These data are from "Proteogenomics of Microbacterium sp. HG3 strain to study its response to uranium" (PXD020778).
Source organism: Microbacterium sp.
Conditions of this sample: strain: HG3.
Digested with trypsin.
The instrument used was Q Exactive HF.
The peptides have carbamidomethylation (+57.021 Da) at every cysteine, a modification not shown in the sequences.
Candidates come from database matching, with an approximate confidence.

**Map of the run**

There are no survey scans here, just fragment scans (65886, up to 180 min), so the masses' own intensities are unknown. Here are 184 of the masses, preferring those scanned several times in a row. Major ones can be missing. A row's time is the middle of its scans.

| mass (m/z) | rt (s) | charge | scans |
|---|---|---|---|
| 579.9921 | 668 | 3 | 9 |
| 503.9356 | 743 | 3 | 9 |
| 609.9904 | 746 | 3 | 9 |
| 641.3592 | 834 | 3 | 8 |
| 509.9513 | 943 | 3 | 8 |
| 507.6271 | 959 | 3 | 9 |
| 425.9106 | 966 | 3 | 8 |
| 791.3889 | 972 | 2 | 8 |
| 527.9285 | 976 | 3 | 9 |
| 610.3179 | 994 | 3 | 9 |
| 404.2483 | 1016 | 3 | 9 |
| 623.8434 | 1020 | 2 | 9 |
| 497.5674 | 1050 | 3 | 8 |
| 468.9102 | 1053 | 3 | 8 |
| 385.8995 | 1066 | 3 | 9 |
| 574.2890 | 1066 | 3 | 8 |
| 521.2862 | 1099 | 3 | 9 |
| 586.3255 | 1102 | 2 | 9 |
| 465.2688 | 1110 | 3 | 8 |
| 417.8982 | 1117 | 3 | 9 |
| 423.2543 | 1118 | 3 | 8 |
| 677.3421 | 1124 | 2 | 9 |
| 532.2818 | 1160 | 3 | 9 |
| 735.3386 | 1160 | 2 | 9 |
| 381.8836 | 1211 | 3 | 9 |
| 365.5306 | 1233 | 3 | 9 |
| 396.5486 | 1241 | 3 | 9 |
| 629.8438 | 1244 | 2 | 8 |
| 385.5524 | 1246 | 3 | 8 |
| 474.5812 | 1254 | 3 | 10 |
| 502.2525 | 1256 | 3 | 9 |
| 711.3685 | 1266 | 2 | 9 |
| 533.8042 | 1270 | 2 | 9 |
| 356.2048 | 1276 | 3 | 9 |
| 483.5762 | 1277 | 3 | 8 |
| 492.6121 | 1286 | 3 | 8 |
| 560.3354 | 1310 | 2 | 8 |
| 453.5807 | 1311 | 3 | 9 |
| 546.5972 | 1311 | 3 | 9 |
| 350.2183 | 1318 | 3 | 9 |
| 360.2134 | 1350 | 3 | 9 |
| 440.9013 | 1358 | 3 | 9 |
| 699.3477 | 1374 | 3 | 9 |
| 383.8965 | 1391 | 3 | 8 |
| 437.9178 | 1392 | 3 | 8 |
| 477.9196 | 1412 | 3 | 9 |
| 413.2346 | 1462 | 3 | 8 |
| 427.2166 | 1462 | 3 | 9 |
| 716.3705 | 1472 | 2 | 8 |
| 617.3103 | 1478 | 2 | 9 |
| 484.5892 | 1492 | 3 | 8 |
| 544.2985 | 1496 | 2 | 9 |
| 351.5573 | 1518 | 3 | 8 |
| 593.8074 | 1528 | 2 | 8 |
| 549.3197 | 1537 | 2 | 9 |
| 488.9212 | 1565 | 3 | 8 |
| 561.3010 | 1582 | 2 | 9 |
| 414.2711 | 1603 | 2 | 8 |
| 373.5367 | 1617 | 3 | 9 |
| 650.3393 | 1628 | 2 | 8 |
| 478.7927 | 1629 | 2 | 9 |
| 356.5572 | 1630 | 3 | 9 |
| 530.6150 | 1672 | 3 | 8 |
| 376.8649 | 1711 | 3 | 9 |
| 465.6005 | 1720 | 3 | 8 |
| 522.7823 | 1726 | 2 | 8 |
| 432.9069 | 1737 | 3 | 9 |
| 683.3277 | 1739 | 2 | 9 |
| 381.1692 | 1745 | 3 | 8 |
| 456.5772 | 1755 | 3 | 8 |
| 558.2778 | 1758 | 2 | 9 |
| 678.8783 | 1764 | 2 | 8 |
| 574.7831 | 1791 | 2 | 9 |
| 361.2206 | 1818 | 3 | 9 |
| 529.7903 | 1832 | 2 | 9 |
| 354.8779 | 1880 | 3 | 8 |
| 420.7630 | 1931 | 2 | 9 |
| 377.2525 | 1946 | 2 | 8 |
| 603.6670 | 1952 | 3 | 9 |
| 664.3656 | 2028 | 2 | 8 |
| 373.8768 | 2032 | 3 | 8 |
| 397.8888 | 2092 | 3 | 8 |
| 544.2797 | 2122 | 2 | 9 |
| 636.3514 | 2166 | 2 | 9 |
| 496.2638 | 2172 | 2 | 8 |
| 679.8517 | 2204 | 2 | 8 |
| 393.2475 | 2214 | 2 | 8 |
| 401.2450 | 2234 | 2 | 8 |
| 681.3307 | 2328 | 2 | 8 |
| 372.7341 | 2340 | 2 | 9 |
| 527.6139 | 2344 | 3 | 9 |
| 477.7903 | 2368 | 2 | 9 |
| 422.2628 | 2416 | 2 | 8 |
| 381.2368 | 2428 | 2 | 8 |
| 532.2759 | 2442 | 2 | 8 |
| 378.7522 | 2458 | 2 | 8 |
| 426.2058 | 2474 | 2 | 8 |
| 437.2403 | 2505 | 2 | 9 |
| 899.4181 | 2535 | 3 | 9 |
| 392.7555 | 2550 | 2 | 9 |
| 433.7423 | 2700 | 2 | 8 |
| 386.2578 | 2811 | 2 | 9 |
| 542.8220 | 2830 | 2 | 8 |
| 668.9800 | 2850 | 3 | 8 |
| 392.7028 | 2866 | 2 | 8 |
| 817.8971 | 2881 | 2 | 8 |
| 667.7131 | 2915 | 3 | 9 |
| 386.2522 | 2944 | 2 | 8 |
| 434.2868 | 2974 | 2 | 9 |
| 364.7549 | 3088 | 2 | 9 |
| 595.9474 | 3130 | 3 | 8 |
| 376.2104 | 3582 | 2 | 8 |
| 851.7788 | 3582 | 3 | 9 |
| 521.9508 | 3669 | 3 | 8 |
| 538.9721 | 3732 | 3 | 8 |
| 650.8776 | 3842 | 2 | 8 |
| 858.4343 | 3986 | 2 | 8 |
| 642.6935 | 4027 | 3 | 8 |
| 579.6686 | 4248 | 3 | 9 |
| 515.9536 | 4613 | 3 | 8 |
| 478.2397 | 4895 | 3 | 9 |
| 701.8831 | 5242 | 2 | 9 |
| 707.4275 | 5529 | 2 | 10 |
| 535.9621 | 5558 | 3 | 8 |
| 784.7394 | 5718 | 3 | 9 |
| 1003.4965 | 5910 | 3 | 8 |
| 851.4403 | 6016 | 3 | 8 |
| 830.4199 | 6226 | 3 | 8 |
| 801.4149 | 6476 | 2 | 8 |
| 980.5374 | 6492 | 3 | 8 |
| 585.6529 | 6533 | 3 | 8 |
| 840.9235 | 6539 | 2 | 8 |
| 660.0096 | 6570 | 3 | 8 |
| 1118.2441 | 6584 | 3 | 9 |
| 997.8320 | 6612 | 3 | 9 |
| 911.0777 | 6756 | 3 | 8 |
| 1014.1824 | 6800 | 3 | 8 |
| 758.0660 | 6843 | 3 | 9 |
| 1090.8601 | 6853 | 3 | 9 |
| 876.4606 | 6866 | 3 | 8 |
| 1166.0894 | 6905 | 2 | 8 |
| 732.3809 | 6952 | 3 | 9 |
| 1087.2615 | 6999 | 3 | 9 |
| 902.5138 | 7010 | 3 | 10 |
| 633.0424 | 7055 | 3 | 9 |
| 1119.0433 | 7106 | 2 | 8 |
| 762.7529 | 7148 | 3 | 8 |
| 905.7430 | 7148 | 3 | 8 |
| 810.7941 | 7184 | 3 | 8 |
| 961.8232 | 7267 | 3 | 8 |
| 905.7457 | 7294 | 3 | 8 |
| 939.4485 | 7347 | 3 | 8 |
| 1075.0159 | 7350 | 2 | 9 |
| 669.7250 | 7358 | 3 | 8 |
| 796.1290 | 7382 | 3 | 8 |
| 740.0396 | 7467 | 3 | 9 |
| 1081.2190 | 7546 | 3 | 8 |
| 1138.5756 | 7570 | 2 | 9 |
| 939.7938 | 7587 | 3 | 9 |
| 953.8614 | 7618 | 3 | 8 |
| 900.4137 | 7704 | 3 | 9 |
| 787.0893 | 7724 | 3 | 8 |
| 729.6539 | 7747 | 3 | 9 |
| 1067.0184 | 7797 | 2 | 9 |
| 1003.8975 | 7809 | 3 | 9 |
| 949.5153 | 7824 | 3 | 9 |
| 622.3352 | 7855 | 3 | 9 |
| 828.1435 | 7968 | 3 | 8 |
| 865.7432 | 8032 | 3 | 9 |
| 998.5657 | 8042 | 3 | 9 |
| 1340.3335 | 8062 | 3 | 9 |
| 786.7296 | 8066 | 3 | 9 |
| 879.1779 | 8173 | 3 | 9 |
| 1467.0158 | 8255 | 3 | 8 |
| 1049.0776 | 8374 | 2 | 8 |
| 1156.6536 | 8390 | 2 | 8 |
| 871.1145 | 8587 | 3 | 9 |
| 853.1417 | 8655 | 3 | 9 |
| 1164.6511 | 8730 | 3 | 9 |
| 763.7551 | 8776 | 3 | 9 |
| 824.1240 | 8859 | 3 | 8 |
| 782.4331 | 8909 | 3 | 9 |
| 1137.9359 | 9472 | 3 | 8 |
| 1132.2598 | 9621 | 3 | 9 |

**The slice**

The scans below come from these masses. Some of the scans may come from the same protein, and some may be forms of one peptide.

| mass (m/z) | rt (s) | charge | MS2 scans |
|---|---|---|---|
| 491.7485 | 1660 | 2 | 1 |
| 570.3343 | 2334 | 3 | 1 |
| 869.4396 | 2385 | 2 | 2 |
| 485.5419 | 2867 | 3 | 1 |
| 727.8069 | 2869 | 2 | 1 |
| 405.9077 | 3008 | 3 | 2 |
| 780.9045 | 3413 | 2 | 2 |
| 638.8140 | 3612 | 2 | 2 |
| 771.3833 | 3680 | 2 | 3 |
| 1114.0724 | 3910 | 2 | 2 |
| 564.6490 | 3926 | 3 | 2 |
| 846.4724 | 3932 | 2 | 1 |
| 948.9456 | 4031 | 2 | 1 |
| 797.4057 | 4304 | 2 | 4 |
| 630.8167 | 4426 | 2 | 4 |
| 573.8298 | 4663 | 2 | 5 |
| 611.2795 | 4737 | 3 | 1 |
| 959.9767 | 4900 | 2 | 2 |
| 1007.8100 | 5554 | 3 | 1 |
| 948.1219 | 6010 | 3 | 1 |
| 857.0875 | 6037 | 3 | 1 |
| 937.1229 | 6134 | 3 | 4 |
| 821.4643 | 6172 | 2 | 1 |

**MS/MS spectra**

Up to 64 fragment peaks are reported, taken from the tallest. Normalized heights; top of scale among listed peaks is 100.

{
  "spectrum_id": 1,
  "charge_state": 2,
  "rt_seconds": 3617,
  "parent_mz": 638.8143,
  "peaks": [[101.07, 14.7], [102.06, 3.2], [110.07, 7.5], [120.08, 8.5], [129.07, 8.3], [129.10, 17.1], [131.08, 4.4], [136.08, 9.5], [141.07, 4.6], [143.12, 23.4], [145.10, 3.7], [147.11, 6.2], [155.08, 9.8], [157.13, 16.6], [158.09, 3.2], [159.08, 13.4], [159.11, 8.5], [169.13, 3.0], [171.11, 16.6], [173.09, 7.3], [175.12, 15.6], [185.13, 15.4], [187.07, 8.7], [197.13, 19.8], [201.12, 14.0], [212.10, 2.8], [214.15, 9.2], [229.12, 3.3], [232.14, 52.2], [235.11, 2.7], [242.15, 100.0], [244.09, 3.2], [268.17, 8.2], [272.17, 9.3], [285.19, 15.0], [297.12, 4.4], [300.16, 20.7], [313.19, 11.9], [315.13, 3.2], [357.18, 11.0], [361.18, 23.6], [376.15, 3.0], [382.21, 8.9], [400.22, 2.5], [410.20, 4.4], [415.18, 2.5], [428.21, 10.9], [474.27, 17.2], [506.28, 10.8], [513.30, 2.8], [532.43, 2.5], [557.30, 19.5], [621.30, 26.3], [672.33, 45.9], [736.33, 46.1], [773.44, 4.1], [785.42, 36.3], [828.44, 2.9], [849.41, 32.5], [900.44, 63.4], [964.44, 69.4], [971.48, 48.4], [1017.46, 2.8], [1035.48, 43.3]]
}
Labelled peaks:
175.12: y1
232.14: y2
361.18: y3
474.27: y4
621.30: y5
736.33: y6
849.41: y7
964.44: y8
1035.48: y9
129.07: b2
242.15: b3
313.19: b4
428.21: b5
158.09: y1-NH3
557.30: y5-CH4SO
672.33: y6-CH4SO
785.42: y7-CH4SO
900.44: y8-CH4SO
971.48: y9-CH4SO
1017.46: y9-H2O
410.20: b5-H2O
101.07: a2
214.15: a3
285.19: a4
400.22: a5
143.12: int. GL-CO
157.13: int. LA-CO
159.08: int. AD-CO
171.11: int. GL
185.13: int. LA
187.07: int. AD
201.12: int. DL-CO
229.12: int. DL
300.16: int. LAD
357.18: int. GLAD
415.18: int. ADLD
102.06: immonium E
Suggested sequence: AGLADLDM[Oxidation]IEGR (prob. 99%)

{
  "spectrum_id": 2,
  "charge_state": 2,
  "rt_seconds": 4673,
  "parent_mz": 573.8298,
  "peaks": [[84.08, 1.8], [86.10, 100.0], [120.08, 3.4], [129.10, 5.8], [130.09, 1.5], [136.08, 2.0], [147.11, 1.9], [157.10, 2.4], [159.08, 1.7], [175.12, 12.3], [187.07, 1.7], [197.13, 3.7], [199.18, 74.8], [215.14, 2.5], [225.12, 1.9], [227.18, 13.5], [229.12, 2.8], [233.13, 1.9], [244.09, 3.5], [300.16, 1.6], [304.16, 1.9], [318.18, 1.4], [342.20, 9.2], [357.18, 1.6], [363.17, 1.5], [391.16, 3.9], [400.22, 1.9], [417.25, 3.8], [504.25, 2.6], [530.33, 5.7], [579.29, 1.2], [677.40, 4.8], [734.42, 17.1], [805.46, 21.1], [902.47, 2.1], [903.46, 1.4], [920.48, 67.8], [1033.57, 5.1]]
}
Labelled peaks:
175.12: y1
304.16: y2
417.25: y3
530.33: y4
677.40: y5
734.42: y6
805.46: y7
920.48: y8
1033.57: y9
227.18: b2
342.20: b3
400.22: y3-NH3
902.47: y8-H2O
903.46: y8-NH3
199.18: a2
159.08: int. DA-CO
187.07: int. DA
229.12: int. ID
244.09: int. DAG
300.16: int. IDA
318.18: int. GFI
357.18: int. IDAG
391.16: int. DAGF
86.10: immonium L/I
120.08: immonium F
Suggested sequence: LIDAGFILER (prob. 99%)

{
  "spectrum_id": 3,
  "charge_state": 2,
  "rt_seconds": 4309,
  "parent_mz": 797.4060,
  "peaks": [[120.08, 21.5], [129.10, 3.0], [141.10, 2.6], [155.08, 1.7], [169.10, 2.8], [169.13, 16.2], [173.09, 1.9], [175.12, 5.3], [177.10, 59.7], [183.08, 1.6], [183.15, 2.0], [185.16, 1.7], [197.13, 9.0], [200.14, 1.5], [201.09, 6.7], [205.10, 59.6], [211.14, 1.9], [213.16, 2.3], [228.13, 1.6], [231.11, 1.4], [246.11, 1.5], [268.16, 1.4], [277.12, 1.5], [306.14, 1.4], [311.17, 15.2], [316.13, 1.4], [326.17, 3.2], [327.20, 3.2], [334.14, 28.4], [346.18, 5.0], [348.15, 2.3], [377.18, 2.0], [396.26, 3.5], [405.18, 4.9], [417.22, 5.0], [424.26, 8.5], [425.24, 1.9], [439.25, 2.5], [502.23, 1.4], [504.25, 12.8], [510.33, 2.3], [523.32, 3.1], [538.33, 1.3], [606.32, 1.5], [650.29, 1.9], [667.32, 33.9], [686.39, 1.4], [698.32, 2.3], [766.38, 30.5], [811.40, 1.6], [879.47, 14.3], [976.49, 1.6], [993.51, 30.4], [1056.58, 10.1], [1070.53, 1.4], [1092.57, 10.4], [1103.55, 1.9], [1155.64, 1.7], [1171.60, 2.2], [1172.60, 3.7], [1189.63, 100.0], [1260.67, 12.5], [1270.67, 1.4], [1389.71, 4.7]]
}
Labelled peaks:
175.12: y1
346.18: y3
417.22: y4
504.25: y5
667.32: y6
766.38: y7
879.47: y8
993.51: y9
1092.57: y10
1189.63: y11
1260.67: y12
1389.71: y13
205.10: b2
334.14: b3
405.18: b4
502.23: b5
650.29: y6-NH3
976.49: y9-NH3
1172.60: y11-NH3
316.13: b3-H2O
698.32: b7-NH3
811.40: b8-NH3
177.10: a2
306.14: a3
377.18: a4
141.10: int. AP-CO
169.10: int. AP
169.13: int. PV-CO
173.09: int. EA-CO
183.08: int. EA-H2O
185.16: int. LV-CO
197.13: int. PV
200.14: int. NL-CO
201.09: int. EA
213.16: int. LV
228.13: int. NL
268.16: int. APV
277.12: int. FE
311.17: int. PVN
327.20: int. VNL
348.15: int. FEA
424.26: int. PVNL
523.32: int. PVNLV
686.39: int. PVNLVY
120.08: immonium F
Suggested sequence: GFEAPVNLVYSAGNR (prob. 99%)
Likely interfering peptide: LPIDVPAGVTVSVNGR (2+, m/z 797.45): b2 211.14, b4 439.25, b5 538.33, y11 1056.58, y12 1155.64, y13 1270.67

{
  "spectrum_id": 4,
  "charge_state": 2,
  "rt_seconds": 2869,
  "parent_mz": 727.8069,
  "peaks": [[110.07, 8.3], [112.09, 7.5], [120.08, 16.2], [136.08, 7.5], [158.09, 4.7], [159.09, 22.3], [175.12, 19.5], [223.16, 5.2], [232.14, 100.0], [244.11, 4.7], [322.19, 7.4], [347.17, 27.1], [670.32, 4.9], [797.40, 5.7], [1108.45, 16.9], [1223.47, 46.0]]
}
Labelled peaks:
175.12: y1
232.14: y2
347.17: y3
244.11: b2
1108.45: b9
1223.47: b10
158.09: y1-NH3
112.09: immonium R-NH3
120.08: immonium F
159.09: immonium W
Suggested sequence: WGMDFAREDDGR (prob. 90%)

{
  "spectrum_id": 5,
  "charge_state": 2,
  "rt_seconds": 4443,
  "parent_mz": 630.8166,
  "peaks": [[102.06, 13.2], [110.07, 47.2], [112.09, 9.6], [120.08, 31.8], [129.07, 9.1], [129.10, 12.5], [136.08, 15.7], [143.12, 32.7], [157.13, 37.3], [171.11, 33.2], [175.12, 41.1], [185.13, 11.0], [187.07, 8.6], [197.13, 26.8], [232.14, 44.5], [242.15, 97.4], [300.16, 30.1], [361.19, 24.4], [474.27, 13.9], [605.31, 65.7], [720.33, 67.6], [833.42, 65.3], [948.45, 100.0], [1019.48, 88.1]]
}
Compared with scan 1, this peptide measures about 16.00 Da lighter. The peaks in common include scan 1's b2, b3, y1, y2, y3 and y4. Moved by the same mass: scan 1's y5 to 605.31, y6 to 720.33, y7 to 833.42, y8 to 948.45, y9 to 1019.48.
Labelled peaks:
175.12: y1
232.14: y2
361.19: y3
474.27: y4
605.31: y5
720.33: y6
833.42: y7
948.45: y8
1019.48: y9
129.07: b2
242.15: b3
143.12: int. GL-CO
157.13: int. LA-CO
171.11: int. GL
185.13: int. LA
187.07: int. AD
300.16: int. LAD
102.06: immonium E
112.09: immonium R-NH3
Suggested sequence: AGLADLDMIEGR (prob. 99%)

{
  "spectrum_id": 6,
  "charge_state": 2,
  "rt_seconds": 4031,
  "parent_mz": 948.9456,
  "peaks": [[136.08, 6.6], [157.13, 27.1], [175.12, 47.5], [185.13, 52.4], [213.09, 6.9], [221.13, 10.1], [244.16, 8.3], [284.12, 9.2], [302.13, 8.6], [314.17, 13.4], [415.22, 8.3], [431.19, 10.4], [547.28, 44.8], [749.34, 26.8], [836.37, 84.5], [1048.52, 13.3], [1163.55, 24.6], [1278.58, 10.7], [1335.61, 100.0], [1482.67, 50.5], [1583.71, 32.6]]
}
Labelled peaks:
175.12: y1
547.28: y5
749.34: y7
836.37: y8
1048.52: y10
1163.55: y11
1278.58: y12
1335.61: y13
1482.67: y14
1583.71: y15
185.13: b2
314.17: b3
415.22: b4
157.13: a2
284.12: int. AET-H2O
302.13: int. AET
Suggested sequence: IAETFGDDVISSDGSLDR (prob. 99%)

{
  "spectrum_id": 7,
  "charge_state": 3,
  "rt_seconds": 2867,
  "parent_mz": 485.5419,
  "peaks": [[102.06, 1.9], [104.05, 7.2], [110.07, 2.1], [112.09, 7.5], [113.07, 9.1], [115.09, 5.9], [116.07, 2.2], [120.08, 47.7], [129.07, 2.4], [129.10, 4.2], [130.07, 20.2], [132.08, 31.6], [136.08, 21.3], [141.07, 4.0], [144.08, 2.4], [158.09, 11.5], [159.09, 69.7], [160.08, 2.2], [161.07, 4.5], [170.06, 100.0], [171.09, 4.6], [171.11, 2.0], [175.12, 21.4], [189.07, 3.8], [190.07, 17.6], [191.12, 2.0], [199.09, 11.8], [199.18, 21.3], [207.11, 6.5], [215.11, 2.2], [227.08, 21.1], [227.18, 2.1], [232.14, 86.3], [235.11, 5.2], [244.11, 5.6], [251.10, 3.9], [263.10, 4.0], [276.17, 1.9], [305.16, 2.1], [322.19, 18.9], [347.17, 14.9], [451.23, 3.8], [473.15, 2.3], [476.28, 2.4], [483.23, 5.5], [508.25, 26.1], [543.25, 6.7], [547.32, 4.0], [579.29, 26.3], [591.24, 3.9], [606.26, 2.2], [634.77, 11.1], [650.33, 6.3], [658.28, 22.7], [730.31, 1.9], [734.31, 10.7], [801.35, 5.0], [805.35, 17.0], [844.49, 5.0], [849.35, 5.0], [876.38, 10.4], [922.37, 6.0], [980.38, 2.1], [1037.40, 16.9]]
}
Same neutral mass as scan 4, at another charge and at about the same time. Recurring here: that scan's b2, y1, y2 and y3.
Labelled peaks:
175.12: y1
232.14: y2
347.17: y3
591.24: y5
483.23: y8²⁺
606.26: y10²⁺
634.77: y11²⁺
244.11: b2
158.09: y1-NH3
215.11: y2-NH3
730.31: y6-NH3
801.35: y7-NH3
102.06: immonium E
104.05: immonium M
112.09: immonium R-NH3
120.08: immonium F
159.09: immonium W
Suggested sequence: WGMDFAREDDGR (prob. 99%)
Likely interfering peptide: DGDRVDFAAGEFR (3+, m/z 485.56): y2 322.19, y3 451.23, y4 508.25, b5 543.25, y5 579.29, y6 650.33, b6 658.28, b7 805.35, b8 876.38

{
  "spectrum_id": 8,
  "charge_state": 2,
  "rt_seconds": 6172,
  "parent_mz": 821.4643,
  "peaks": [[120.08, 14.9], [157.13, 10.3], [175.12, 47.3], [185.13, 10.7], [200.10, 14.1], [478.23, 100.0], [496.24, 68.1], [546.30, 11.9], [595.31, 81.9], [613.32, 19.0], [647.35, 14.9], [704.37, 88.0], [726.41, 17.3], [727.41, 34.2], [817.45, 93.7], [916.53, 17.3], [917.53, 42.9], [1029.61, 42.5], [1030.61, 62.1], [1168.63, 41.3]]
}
Labelled peaks:
175.12: y1
546.30: y6
647.35: y7
704.37: y8
817.45: y9
916.53: y10
1029.61: y11
613.32: b6
726.41: b7
496.24: b5-H2O
595.31: b6-H2O
Suggested sequence: [Gln->pyro-Glu]-QISTTVLVIGTGGSGLR (prob. 90%)

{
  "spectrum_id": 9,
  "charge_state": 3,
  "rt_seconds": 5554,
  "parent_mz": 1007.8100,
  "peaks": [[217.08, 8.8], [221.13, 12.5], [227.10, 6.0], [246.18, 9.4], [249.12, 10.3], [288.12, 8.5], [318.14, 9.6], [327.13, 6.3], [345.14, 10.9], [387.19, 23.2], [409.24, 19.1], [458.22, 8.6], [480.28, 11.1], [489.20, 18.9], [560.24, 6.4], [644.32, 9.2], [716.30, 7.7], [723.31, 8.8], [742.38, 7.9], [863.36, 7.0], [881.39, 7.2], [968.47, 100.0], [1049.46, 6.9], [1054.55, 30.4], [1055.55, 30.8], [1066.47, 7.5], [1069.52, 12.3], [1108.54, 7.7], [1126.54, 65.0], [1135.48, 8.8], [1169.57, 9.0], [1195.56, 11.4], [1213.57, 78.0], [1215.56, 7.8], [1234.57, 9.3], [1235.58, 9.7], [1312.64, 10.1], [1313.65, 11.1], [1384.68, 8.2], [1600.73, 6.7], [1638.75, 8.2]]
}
Labelled peaks:
246.18: y2
409.24: y3
480.28: y4
742.38: y6
968.47: y8
1069.52: y9
1126.54: y10
1213.57: y11
1312.64: y12
249.12: b2
881.39: b8
1066.47: b10
1638.75: b16
1108.54: y10-H2O
1195.56: y11-H2O
318.14: b3-H2O
1135.48: b11-H2O
1234.57: b12-H2O
221.13: a2
217.08: int. SE
227.10: int. PE
288.12: int. TDA
345.14: int. GTDA
387.19: int. LGTD
489.20: int. PEFD
560.24: int. PEFDA
1235.58: b12-H2O+i
1313.65: y12+i
Suggested sequence: FTSETDSINASVLGTDAVSGTPEFDAYVK (prob. 90%)

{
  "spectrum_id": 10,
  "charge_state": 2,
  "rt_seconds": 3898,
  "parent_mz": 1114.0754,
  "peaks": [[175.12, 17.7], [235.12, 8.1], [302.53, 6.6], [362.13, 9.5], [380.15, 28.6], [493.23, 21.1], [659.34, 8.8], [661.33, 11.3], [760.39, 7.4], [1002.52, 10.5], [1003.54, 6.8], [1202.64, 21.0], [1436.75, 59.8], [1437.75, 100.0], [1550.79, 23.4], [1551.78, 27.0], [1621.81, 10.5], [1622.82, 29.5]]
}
Labelled peaks:
175.12: y1
661.33: y6
760.39: y7
1002.52: y9
1202.64: y11
1436.75: y13
1550.79: y14
380.15: b3
493.23: b4
362.13: b3-H2O
659.34: b6-H2O
235.12: int. PH
1437.75: y13+i
Suggested sequence: ESYLLANPHTVEIVTQGAER (prob. 99%)

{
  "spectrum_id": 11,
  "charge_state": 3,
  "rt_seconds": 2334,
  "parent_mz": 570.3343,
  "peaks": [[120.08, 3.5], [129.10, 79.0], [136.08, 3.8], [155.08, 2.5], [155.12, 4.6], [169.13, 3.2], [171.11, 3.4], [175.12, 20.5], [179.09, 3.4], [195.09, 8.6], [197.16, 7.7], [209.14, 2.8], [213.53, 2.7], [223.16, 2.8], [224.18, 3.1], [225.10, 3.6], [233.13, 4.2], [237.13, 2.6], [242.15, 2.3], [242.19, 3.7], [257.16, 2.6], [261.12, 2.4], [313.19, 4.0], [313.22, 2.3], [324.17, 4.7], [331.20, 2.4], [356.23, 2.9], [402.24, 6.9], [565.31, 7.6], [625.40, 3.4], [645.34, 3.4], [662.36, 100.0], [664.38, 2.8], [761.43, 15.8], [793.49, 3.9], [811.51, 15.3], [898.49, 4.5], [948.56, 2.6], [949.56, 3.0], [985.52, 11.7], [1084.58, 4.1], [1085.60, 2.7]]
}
Labelled peaks:
175.12: y1
402.24: y4
565.31: y5
662.36: y6
761.43: y7
898.49: y8
985.52: y9
1084.58: y10
242.19: b2
313.22: b3
625.40: b7
811.51: b9
948.56: b10
257.16: y2-NH3
645.34: y6-NH3
224.18: b2-H2O
793.49: b9-H2O
171.11: int. GL
209.14: int. HV-CO
225.10: int. SH
233.13: int. PY-CO
237.13: int. HV
242.15: int. AGL
261.12: int. PY
313.19: int. AAGL
324.17: int. VSH
136.08: immonium Y
949.56: b10+i
Suggested sequence: KLAAAGLVSHVPYGAVR (prob. 99%)

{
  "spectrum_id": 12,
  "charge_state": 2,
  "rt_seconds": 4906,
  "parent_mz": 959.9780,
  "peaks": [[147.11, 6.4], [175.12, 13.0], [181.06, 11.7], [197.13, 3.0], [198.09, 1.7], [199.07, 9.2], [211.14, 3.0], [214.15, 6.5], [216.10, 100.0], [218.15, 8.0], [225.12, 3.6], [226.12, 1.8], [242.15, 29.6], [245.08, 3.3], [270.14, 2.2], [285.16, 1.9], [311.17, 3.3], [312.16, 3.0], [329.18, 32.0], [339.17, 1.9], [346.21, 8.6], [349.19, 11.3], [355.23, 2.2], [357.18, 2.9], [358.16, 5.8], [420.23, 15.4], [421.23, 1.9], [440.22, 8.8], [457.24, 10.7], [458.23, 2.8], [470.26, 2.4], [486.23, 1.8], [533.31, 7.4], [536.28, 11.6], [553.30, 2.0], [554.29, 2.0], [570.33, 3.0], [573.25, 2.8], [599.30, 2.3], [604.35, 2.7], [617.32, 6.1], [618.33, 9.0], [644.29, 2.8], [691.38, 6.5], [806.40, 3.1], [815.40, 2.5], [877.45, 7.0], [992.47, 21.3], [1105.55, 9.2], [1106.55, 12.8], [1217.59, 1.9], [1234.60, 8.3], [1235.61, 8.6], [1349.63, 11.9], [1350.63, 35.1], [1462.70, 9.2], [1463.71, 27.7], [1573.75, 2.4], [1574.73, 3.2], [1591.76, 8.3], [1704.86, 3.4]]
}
Labelled peaks:
147.11: y1
218.15: y2
349.19: y3
420.23: y4
533.31: y5
604.35: y6
691.38: y7
806.40: y8
877.45: y9
992.47: y10
1105.55: y11
1234.60: y12
1349.63: y13
1462.70: y14
216.10: b2
329.18: b3
457.24: b4
570.33: b5
1573.75: y15-NH3
198.09: b2-H2O
199.07: b2-NH3
311.17: b3-H2O
312.16: b3-NH3
440.22: b4-NH3
553.30: b5-NH3
214.15: int. QL-CO
242.15: int. QL
245.08: int. DE
355.23: int. LQI
357.18: int. QID
358.16: int. IDE
470.26: int. LQID
1235.61: y12+i
Suggested sequence: SQLQIDEIDADSALAMAK (prob. 99%)

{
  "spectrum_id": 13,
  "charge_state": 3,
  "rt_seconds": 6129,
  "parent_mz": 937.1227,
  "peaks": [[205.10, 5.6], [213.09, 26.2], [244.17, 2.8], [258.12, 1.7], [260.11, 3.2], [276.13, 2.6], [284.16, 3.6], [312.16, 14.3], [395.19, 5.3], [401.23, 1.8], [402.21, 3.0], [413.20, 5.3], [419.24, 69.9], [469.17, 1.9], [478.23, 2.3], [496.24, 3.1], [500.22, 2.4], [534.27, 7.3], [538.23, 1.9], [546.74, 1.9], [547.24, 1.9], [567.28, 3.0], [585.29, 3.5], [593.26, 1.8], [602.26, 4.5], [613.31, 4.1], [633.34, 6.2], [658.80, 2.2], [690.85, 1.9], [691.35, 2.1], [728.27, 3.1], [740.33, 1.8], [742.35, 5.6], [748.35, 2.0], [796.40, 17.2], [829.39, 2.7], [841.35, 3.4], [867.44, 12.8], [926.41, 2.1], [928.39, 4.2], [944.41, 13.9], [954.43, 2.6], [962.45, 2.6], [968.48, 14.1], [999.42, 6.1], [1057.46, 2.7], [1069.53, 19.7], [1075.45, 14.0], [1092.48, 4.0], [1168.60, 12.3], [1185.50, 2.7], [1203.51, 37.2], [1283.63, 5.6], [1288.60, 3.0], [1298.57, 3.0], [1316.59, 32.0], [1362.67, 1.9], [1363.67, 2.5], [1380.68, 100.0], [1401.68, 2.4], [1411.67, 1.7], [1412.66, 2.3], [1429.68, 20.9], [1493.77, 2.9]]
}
Labelled peaks:
419.24: y3
534.27: y4
633.34: y5
796.40: y6
867.44: y7
968.48: y8
1069.53: y9
1168.60: y10
1283.63: y11
1380.68: y12
690.85: y12²⁺
1493.77: y13
205.10: b2
276.13: b3
613.31: b6
742.35: b7
829.39: b8
944.41: b9
1075.45: b10
538.23: b10²⁺
1203.51: b11
602.26: b11²⁺
1316.59: b12
658.80: b12²⁺
1429.68: b13
401.23: y3-H2O
402.21: y3-NH3
1362.67: y12-H2O
1363.67: y12-NH3
258.12: b3-H2O
1185.50: b11-H2O
593.26: b11-H2O²⁺
1411.67: b13-H2O
1412.66: b13-NH3
1288.60: a12
1401.68: a13
213.09: int. PD
260.11: int. MQ
312.16: int. PDV
413.20: int. PDVT
469.17: int. HESD
691.35: y12²⁺+i
Suggested sequence: GFASIHESDMQLIPDVTTAYVDPFR (prob. 99%)

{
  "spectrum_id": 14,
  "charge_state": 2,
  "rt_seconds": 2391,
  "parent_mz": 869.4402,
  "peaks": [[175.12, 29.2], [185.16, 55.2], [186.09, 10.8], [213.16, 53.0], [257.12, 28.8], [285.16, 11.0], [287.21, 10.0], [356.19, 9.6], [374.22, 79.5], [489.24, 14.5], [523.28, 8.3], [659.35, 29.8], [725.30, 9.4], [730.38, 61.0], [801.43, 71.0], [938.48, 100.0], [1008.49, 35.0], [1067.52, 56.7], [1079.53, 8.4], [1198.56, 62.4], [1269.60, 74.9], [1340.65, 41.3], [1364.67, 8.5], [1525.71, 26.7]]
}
Labelled peaks:
175.12: y1
374.22: y3
489.24: y4
659.35: y6
730.38: y7
801.43: y8
938.48: y9
1067.52: y10
1198.56: y11
1269.60: y12
1340.65: y13
1525.71: y15
213.16: b2
1008.49: b10
1079.53: b11
1364.67: b14
523.28: b6-NH3
185.16: a2
186.09: int. GQ
257.12: int. GQA
285.16: int. VGQ
356.19: int. VGQA
Suggested sequence: IVGQAAMEHAAGLDAQR (prob. 99%)

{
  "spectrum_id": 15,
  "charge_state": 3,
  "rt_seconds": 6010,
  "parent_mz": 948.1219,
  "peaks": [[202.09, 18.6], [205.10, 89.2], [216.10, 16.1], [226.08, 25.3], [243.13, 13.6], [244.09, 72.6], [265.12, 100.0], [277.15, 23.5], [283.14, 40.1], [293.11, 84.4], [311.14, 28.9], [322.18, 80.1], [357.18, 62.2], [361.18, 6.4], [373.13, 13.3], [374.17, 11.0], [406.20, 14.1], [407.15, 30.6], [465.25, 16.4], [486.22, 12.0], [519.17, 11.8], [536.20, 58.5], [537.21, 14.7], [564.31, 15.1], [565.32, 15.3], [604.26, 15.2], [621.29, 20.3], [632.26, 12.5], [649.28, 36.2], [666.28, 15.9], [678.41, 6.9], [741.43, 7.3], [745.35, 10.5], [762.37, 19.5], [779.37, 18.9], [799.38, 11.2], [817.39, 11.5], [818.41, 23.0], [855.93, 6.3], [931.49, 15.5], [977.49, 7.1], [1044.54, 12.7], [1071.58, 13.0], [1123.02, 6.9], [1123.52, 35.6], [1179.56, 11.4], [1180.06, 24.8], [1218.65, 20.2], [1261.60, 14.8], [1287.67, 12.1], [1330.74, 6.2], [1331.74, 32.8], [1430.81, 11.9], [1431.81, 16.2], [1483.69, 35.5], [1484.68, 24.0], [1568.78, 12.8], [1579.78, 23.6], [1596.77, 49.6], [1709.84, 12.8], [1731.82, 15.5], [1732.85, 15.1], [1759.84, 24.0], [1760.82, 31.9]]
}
Labelled peaks:
322.18: y3
293.11: b2
407.15: b3
536.20: b4
649.28: b5
762.37: b6
1579.78: b13
1123.02: b18²⁺
1179.56: b19²⁺
818.41: y13-H2O²⁺
519.17: b4-NH3
632.26: b5-NH3
265.12: a2
621.29: a5
357.18: int. NEI
373.13: int. ENE
374.17: int. PFE
406.20: int. YEL
666.28: int. PFEYE
1180.06: b19²⁺+i
Suggested sequence: YENEILPMAQRPHPFEYELYFGV (prob. 90%)

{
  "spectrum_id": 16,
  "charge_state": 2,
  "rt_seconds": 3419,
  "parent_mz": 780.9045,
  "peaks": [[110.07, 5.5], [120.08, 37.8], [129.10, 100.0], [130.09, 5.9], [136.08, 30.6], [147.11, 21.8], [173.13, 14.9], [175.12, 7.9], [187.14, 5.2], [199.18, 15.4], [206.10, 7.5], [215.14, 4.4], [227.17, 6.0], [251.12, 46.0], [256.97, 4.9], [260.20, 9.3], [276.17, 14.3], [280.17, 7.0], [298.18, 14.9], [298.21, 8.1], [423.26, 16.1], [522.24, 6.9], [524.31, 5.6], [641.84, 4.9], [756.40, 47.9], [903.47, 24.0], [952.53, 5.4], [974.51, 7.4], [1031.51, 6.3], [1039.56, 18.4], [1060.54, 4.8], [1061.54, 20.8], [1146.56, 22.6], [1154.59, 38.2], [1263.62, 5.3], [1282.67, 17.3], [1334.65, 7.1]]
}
Labelled peaks:
147.11: y1
260.20: y2
423.26: y3
524.31: y4
952.53: y8
1039.56: y9
1154.59: y10
1282.67: y11
641.84: y11²⁺
522.24: b4
129.10: y1-H2O
130.09: y1-NH3
251.12: a2
187.14: int. LT-CO
215.14: int. LT
276.17: int. FK
120.08: immonium F
136.08: immonium Y
Suggested sequence: MFKDSSEVLTYIK (prob. 99%)

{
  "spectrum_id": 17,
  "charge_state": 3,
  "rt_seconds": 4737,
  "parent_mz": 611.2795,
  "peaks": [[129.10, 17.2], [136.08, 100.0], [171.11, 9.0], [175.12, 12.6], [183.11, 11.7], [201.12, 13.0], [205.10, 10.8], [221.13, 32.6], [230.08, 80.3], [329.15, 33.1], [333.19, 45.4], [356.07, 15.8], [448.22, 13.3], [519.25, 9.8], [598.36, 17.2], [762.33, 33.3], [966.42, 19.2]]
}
Labelled peaks:
175.12: y1
333.19: y3
448.22: y4
519.25: y5
762.33: y7
966.42: y9
230.08: b2
329.15: b3
205.10: int. FG
136.08: immonium Y
Suggested sequence: DNVVFGAYGFDQADGTR (prob. 99%)

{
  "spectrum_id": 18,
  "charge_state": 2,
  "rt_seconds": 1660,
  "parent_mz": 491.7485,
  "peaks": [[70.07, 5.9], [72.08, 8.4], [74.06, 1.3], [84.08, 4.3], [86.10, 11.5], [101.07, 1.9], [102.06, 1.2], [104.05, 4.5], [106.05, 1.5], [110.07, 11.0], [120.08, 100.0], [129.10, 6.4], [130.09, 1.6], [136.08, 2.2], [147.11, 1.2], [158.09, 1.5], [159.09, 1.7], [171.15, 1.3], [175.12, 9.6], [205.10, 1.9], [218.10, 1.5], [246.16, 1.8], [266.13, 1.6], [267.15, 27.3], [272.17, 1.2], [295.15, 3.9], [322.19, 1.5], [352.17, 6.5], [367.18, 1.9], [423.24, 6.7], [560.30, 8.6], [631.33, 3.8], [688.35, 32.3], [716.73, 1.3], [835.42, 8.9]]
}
Labelled peaks:
175.12: y1
322.19: y2
423.24: y3
560.30: y4
631.33: y5
688.35: y6
835.42: y7
295.15: b2
352.17: b3
158.09: y1-NH3
267.15: a2
205.10: int. FG
266.13: int. GAH
367.18: int. GAHT
74.06: immonium T
110.07: immonium H
120.08: immonium F
Suggested sequence: FFGAHTFR (prob. 99%)

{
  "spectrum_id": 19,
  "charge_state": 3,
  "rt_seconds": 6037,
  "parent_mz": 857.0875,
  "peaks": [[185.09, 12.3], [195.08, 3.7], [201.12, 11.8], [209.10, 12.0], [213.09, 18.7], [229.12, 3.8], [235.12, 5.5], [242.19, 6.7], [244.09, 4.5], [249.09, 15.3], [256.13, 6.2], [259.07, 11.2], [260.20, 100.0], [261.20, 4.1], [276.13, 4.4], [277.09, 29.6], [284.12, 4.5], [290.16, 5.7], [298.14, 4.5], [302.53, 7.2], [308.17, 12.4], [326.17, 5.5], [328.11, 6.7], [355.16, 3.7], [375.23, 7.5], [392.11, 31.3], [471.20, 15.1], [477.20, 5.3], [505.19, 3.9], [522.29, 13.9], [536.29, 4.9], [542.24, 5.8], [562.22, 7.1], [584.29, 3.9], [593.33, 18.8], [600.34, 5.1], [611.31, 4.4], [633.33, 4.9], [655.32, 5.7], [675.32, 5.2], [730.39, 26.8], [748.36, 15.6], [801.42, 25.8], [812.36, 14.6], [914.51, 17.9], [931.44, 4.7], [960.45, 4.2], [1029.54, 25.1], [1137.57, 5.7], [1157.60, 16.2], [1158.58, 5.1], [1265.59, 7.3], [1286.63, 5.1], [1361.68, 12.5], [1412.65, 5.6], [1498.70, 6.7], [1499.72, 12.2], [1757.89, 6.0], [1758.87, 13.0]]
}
Labelled peaks:
260.20: y2
375.23: y3
522.29: y4
593.33: y5
730.39: y6
801.42: y7
914.51: y8
1029.54: y9
1157.60: y10
1361.68: y12
1757.89: y16
277.09: b2
392.11: b3
505.19: b4
562.22: b5
812.36: b7
1265.59: b12
1412.65: b13
242.19: y2-H2O
213.09: b2-CH4SO
259.07: b2-H2O
328.11: b3-CH4SO
611.31: b6-CH4SO
249.09: a2
477.20: a4
201.12: int. DI-CO
209.10: int. AH
229.12: int. DI
235.12: int. HP
244.09: int. QD
276.13: int. FQ
308.17: int. GIH
326.17: int. PDI
471.20: int. HAFD
Suggested sequence: M[Oxidation]EDIGIHPDIAGFQDLAHAFDLK (prob. 99%)

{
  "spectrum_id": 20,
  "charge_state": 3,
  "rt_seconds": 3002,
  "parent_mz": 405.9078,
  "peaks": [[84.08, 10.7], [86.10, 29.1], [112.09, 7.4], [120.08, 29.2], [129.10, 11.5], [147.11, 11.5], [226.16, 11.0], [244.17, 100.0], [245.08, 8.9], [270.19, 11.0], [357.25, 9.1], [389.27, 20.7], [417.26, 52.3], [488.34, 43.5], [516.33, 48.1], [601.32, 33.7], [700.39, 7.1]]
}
Labelled peaks:
147.11: y1
244.17: y2
357.25: y3
601.32: y5
700.39: y6
270.19: b2
417.26: b3
516.33: b4
129.10: y1-H2O
226.16: y2-H2O
389.27: a3
488.34: a4
245.08: int. DE
84.08: immonium K-NH3
86.10: immonium L/I
112.09: immonium R-NH3
120.08: immonium F
Suggested sequence: RIFVVDELPK (prob. 99%)

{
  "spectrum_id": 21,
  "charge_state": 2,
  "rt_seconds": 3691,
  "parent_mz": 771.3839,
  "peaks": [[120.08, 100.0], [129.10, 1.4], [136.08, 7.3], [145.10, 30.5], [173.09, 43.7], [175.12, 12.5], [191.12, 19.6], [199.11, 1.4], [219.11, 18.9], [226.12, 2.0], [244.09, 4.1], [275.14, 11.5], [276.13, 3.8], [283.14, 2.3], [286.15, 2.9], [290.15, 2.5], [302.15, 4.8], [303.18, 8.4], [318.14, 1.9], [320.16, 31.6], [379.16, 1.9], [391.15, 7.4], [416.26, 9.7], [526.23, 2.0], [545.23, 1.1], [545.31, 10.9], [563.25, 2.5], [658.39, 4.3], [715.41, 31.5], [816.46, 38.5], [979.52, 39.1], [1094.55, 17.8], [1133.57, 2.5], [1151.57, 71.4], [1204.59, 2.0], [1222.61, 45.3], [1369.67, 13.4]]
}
Labelled peaks:
175.12: y1
303.18: y2
416.26: y3
545.31: y4
658.39: y5
715.41: y6
816.46: y7
979.52: y8
1094.55: y9
1151.57: y10
1222.61: y11
1369.67: y12
173.09: b2
320.16: b3
563.25: b6
286.15: y2-NH3
1133.57: y10-H2O
1204.59: y11-H2O
302.15: b3-H2O
545.23: b6-H2O
145.10: a2
191.12: int. AF-CO
219.11: int. AF
244.09: int. AGD
276.13: int. FAG
290.15: int. AFA
120.08: immonium F
136.08: immonium Y
Suggested sequence: TAFAGDYTGLEIQR (prob. 99%)

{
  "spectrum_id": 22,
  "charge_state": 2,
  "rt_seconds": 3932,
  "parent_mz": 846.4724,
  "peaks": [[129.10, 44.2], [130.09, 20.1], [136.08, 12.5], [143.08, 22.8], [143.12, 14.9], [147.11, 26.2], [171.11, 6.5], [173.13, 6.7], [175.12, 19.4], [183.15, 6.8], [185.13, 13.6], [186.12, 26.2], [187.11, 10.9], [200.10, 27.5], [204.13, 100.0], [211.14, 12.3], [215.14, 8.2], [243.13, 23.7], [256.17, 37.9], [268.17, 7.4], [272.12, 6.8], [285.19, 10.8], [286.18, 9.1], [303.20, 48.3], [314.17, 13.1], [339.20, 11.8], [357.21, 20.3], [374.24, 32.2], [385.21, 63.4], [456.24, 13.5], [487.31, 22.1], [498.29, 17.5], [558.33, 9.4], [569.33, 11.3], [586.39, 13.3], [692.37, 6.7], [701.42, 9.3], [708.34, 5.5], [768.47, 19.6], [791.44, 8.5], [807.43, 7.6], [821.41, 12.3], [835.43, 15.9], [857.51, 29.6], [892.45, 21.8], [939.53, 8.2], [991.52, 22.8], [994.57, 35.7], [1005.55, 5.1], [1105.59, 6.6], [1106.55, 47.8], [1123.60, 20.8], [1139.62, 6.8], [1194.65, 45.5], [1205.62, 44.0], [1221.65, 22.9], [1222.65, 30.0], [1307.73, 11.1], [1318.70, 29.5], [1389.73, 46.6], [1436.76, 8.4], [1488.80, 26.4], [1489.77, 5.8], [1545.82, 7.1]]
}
Labelled peaks:
147.11: y1
204.13: y2
303.20: y3
374.24: y4
586.39: y6
701.42: y7
857.51: y9
994.57: y10
1123.60: y11
1194.65: y12
1307.73: y13
1436.76: y14
143.08: b2
256.17: b3
385.21: b4
498.29: b5
569.33: b6
835.43: b8
892.45: b9
991.52: b10
1106.55: b11
1205.62: b12
1318.70: b13
1389.73: b14
1488.80: b15
1545.82: b16
129.10: y1-H2O
130.09: y1-NH3
186.12: y2-H2O
187.11: y2-NH3
285.19: y3-H2O
286.18: y3-NH3
357.21: y4-NH3
1105.59: y11-H2O
807.43: a8
143.12: int. AV-CO
171.11: int. AV
185.13: int. AI
215.14: int. IE-CO
243.13: int. IE
272.12: int. GVD
314.17: int. AIE
Suggested sequence: AAIEIAEHGVDVLAVGK (prob. 99%)

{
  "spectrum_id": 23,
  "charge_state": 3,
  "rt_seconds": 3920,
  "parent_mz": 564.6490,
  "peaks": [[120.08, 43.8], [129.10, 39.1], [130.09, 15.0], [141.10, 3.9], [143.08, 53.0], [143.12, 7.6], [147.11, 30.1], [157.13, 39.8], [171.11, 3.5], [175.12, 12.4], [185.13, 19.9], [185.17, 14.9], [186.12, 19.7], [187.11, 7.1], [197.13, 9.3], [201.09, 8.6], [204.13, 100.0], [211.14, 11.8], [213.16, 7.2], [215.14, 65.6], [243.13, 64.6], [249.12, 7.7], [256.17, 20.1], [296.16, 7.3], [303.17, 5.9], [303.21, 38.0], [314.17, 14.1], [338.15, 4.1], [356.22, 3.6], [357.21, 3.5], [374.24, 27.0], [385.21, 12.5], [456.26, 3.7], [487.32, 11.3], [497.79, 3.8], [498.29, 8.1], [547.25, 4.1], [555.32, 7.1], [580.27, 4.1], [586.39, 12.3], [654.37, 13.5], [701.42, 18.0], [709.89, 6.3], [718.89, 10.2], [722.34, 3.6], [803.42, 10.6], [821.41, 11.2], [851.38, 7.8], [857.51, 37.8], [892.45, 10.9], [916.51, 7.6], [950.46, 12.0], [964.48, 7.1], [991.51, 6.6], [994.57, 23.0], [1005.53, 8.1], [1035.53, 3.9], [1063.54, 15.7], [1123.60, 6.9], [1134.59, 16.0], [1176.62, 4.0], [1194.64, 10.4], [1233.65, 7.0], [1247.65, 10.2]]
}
Same neutral mass as scan 22, in a different charge state and at about the same time. Recurring here: scan 22's y3, y4, y6, y7, y9, y10, y11 and y12.
Labelled peaks:
147.11: y1
204.13: y2
303.21: y3
374.24: y4
487.32: y5
586.39: y6
701.42: y7
857.51: y9
994.57: y10
497.79: y10²⁺
1123.60: y11
1194.64: y12
654.37: y13²⁺
718.89: y14²⁺
143.08: b2
256.17: b3
385.21: b4
498.29: b5
892.45: b9
991.51: b10
129.10: y1-H2O
130.09: y1-NH3
186.12: y2-H2O
187.11: y2-NH3
357.21: y4-NH3
709.89: y14-H2O²⁺
143.12: int. AV-CO
157.13: int. AI-CO
171.11: int. AV
185.13: int. AI
185.17: int. VL-CO
201.09: int. AE
213.16: int. VL
215.14: int. IE-CO
243.13: int. IE
296.16: int. AIE-H2O
314.17: int. AIE
338.15: int. AEH
356.22: int. IEI
Suggested sequence: AAIEIAEHGVDVLAVGK (prob. 99%)

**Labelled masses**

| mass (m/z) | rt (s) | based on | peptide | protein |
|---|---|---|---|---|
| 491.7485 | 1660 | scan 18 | FFGAHTFR | FAD-binding protein (A0ACD4B7N3) |
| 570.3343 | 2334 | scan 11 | KLAAAGLVSHVPYGAVR | Metal-dependent transcriptional regulator (A0ACD4B5F3) |
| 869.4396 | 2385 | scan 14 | IVGQAAMEHAAGLDAQR | FAD-binding protein (A0ACD4B7N3) |
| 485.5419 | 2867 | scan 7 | WGMDFAREDDGR | FAD-binding protein (A0ACD4B7N3) |
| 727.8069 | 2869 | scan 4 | WGMDFAREDDGR | FAD-binding protein (A0ACD4B7N3) |
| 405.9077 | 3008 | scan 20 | RIFVVDELPK | - |
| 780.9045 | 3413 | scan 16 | MFKDSSEVLTYIK | glnA |
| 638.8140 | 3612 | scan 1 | AGLADLDM[Oxidation]IEGR | FAD-binding protein (A0ACD4B7N3) |
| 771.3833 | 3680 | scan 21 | TAFAGDYTGLEIQR | FAD-binding protein (A0ACD4B7N3) |
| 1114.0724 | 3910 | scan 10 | ESYLLANPHTVEIVTQGAER | FAD-binding protein (A0ACD4B7N3) |
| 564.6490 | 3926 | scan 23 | AAIEIAEHGVDVLAVGK | FAD-binding protein (A0ACD4B7N3) |
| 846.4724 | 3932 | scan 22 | AAIEIAEHGVDVLAVGK | FAD-binding protein (A0ACD4B7N3) |
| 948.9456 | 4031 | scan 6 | IAETFGDDVISSDGSLDR | - |
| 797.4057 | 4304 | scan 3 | GFEAPVNLVYSAGNR | glnA |
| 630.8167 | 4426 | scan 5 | AGLADLDMIEGR | FAD-binding protein (A0ACD4B7N3) |
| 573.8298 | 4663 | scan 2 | LIDAGFILER | glnA |
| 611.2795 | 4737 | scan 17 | DNVVFGAYGFDQADGTR | FAD-binding protein (A0ACD4B7N3) |
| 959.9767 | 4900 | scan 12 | SQLQIDEIDADSALAMAK | - |
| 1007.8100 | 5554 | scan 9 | FTSETDSINASVLGTDAVSGTPEFDAYVK | - |
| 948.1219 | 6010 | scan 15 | YENEILPMAQRPHPFEYELYFGV | glnA |
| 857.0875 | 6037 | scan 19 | M[Oxidation]EDIGIHPDIAGFQDLAHAFDLK | FAD-binding protein (A0ACD4B7N3) |
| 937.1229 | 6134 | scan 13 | GFASIHESDMQLIPDVTTAYVDPFR | glnA |
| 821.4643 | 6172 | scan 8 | [Gln->pyro-Glu]-QISTTVLVIGTGGSGLR | FAD-binding protein (A0ACD4B7N3) |

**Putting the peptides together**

- Scans 1, 4, 5, 7, 8, 10, 14, 17, 18, 19, 21, 22 and 23: 10 peptides of FAD-binding protein (NMQ05_03100, A0ACD4B7N3, Microbacterium maritypicum). These scans cover residues 7-40, 78-97, 105-116, 121-128, 130-143, 169-185, 401-417 and 468-502 of its 576 residues.
- Scans 2, 3, 13, 15 and 16: 5 peptides of Type I glutamate--ammonia ligase (glnA, A0ACD4BAB0, Microbacterium maritypicum). These scans cover residues 1-13, 59-83, 202-211, 329-343 and 452-474 of its 474 residues.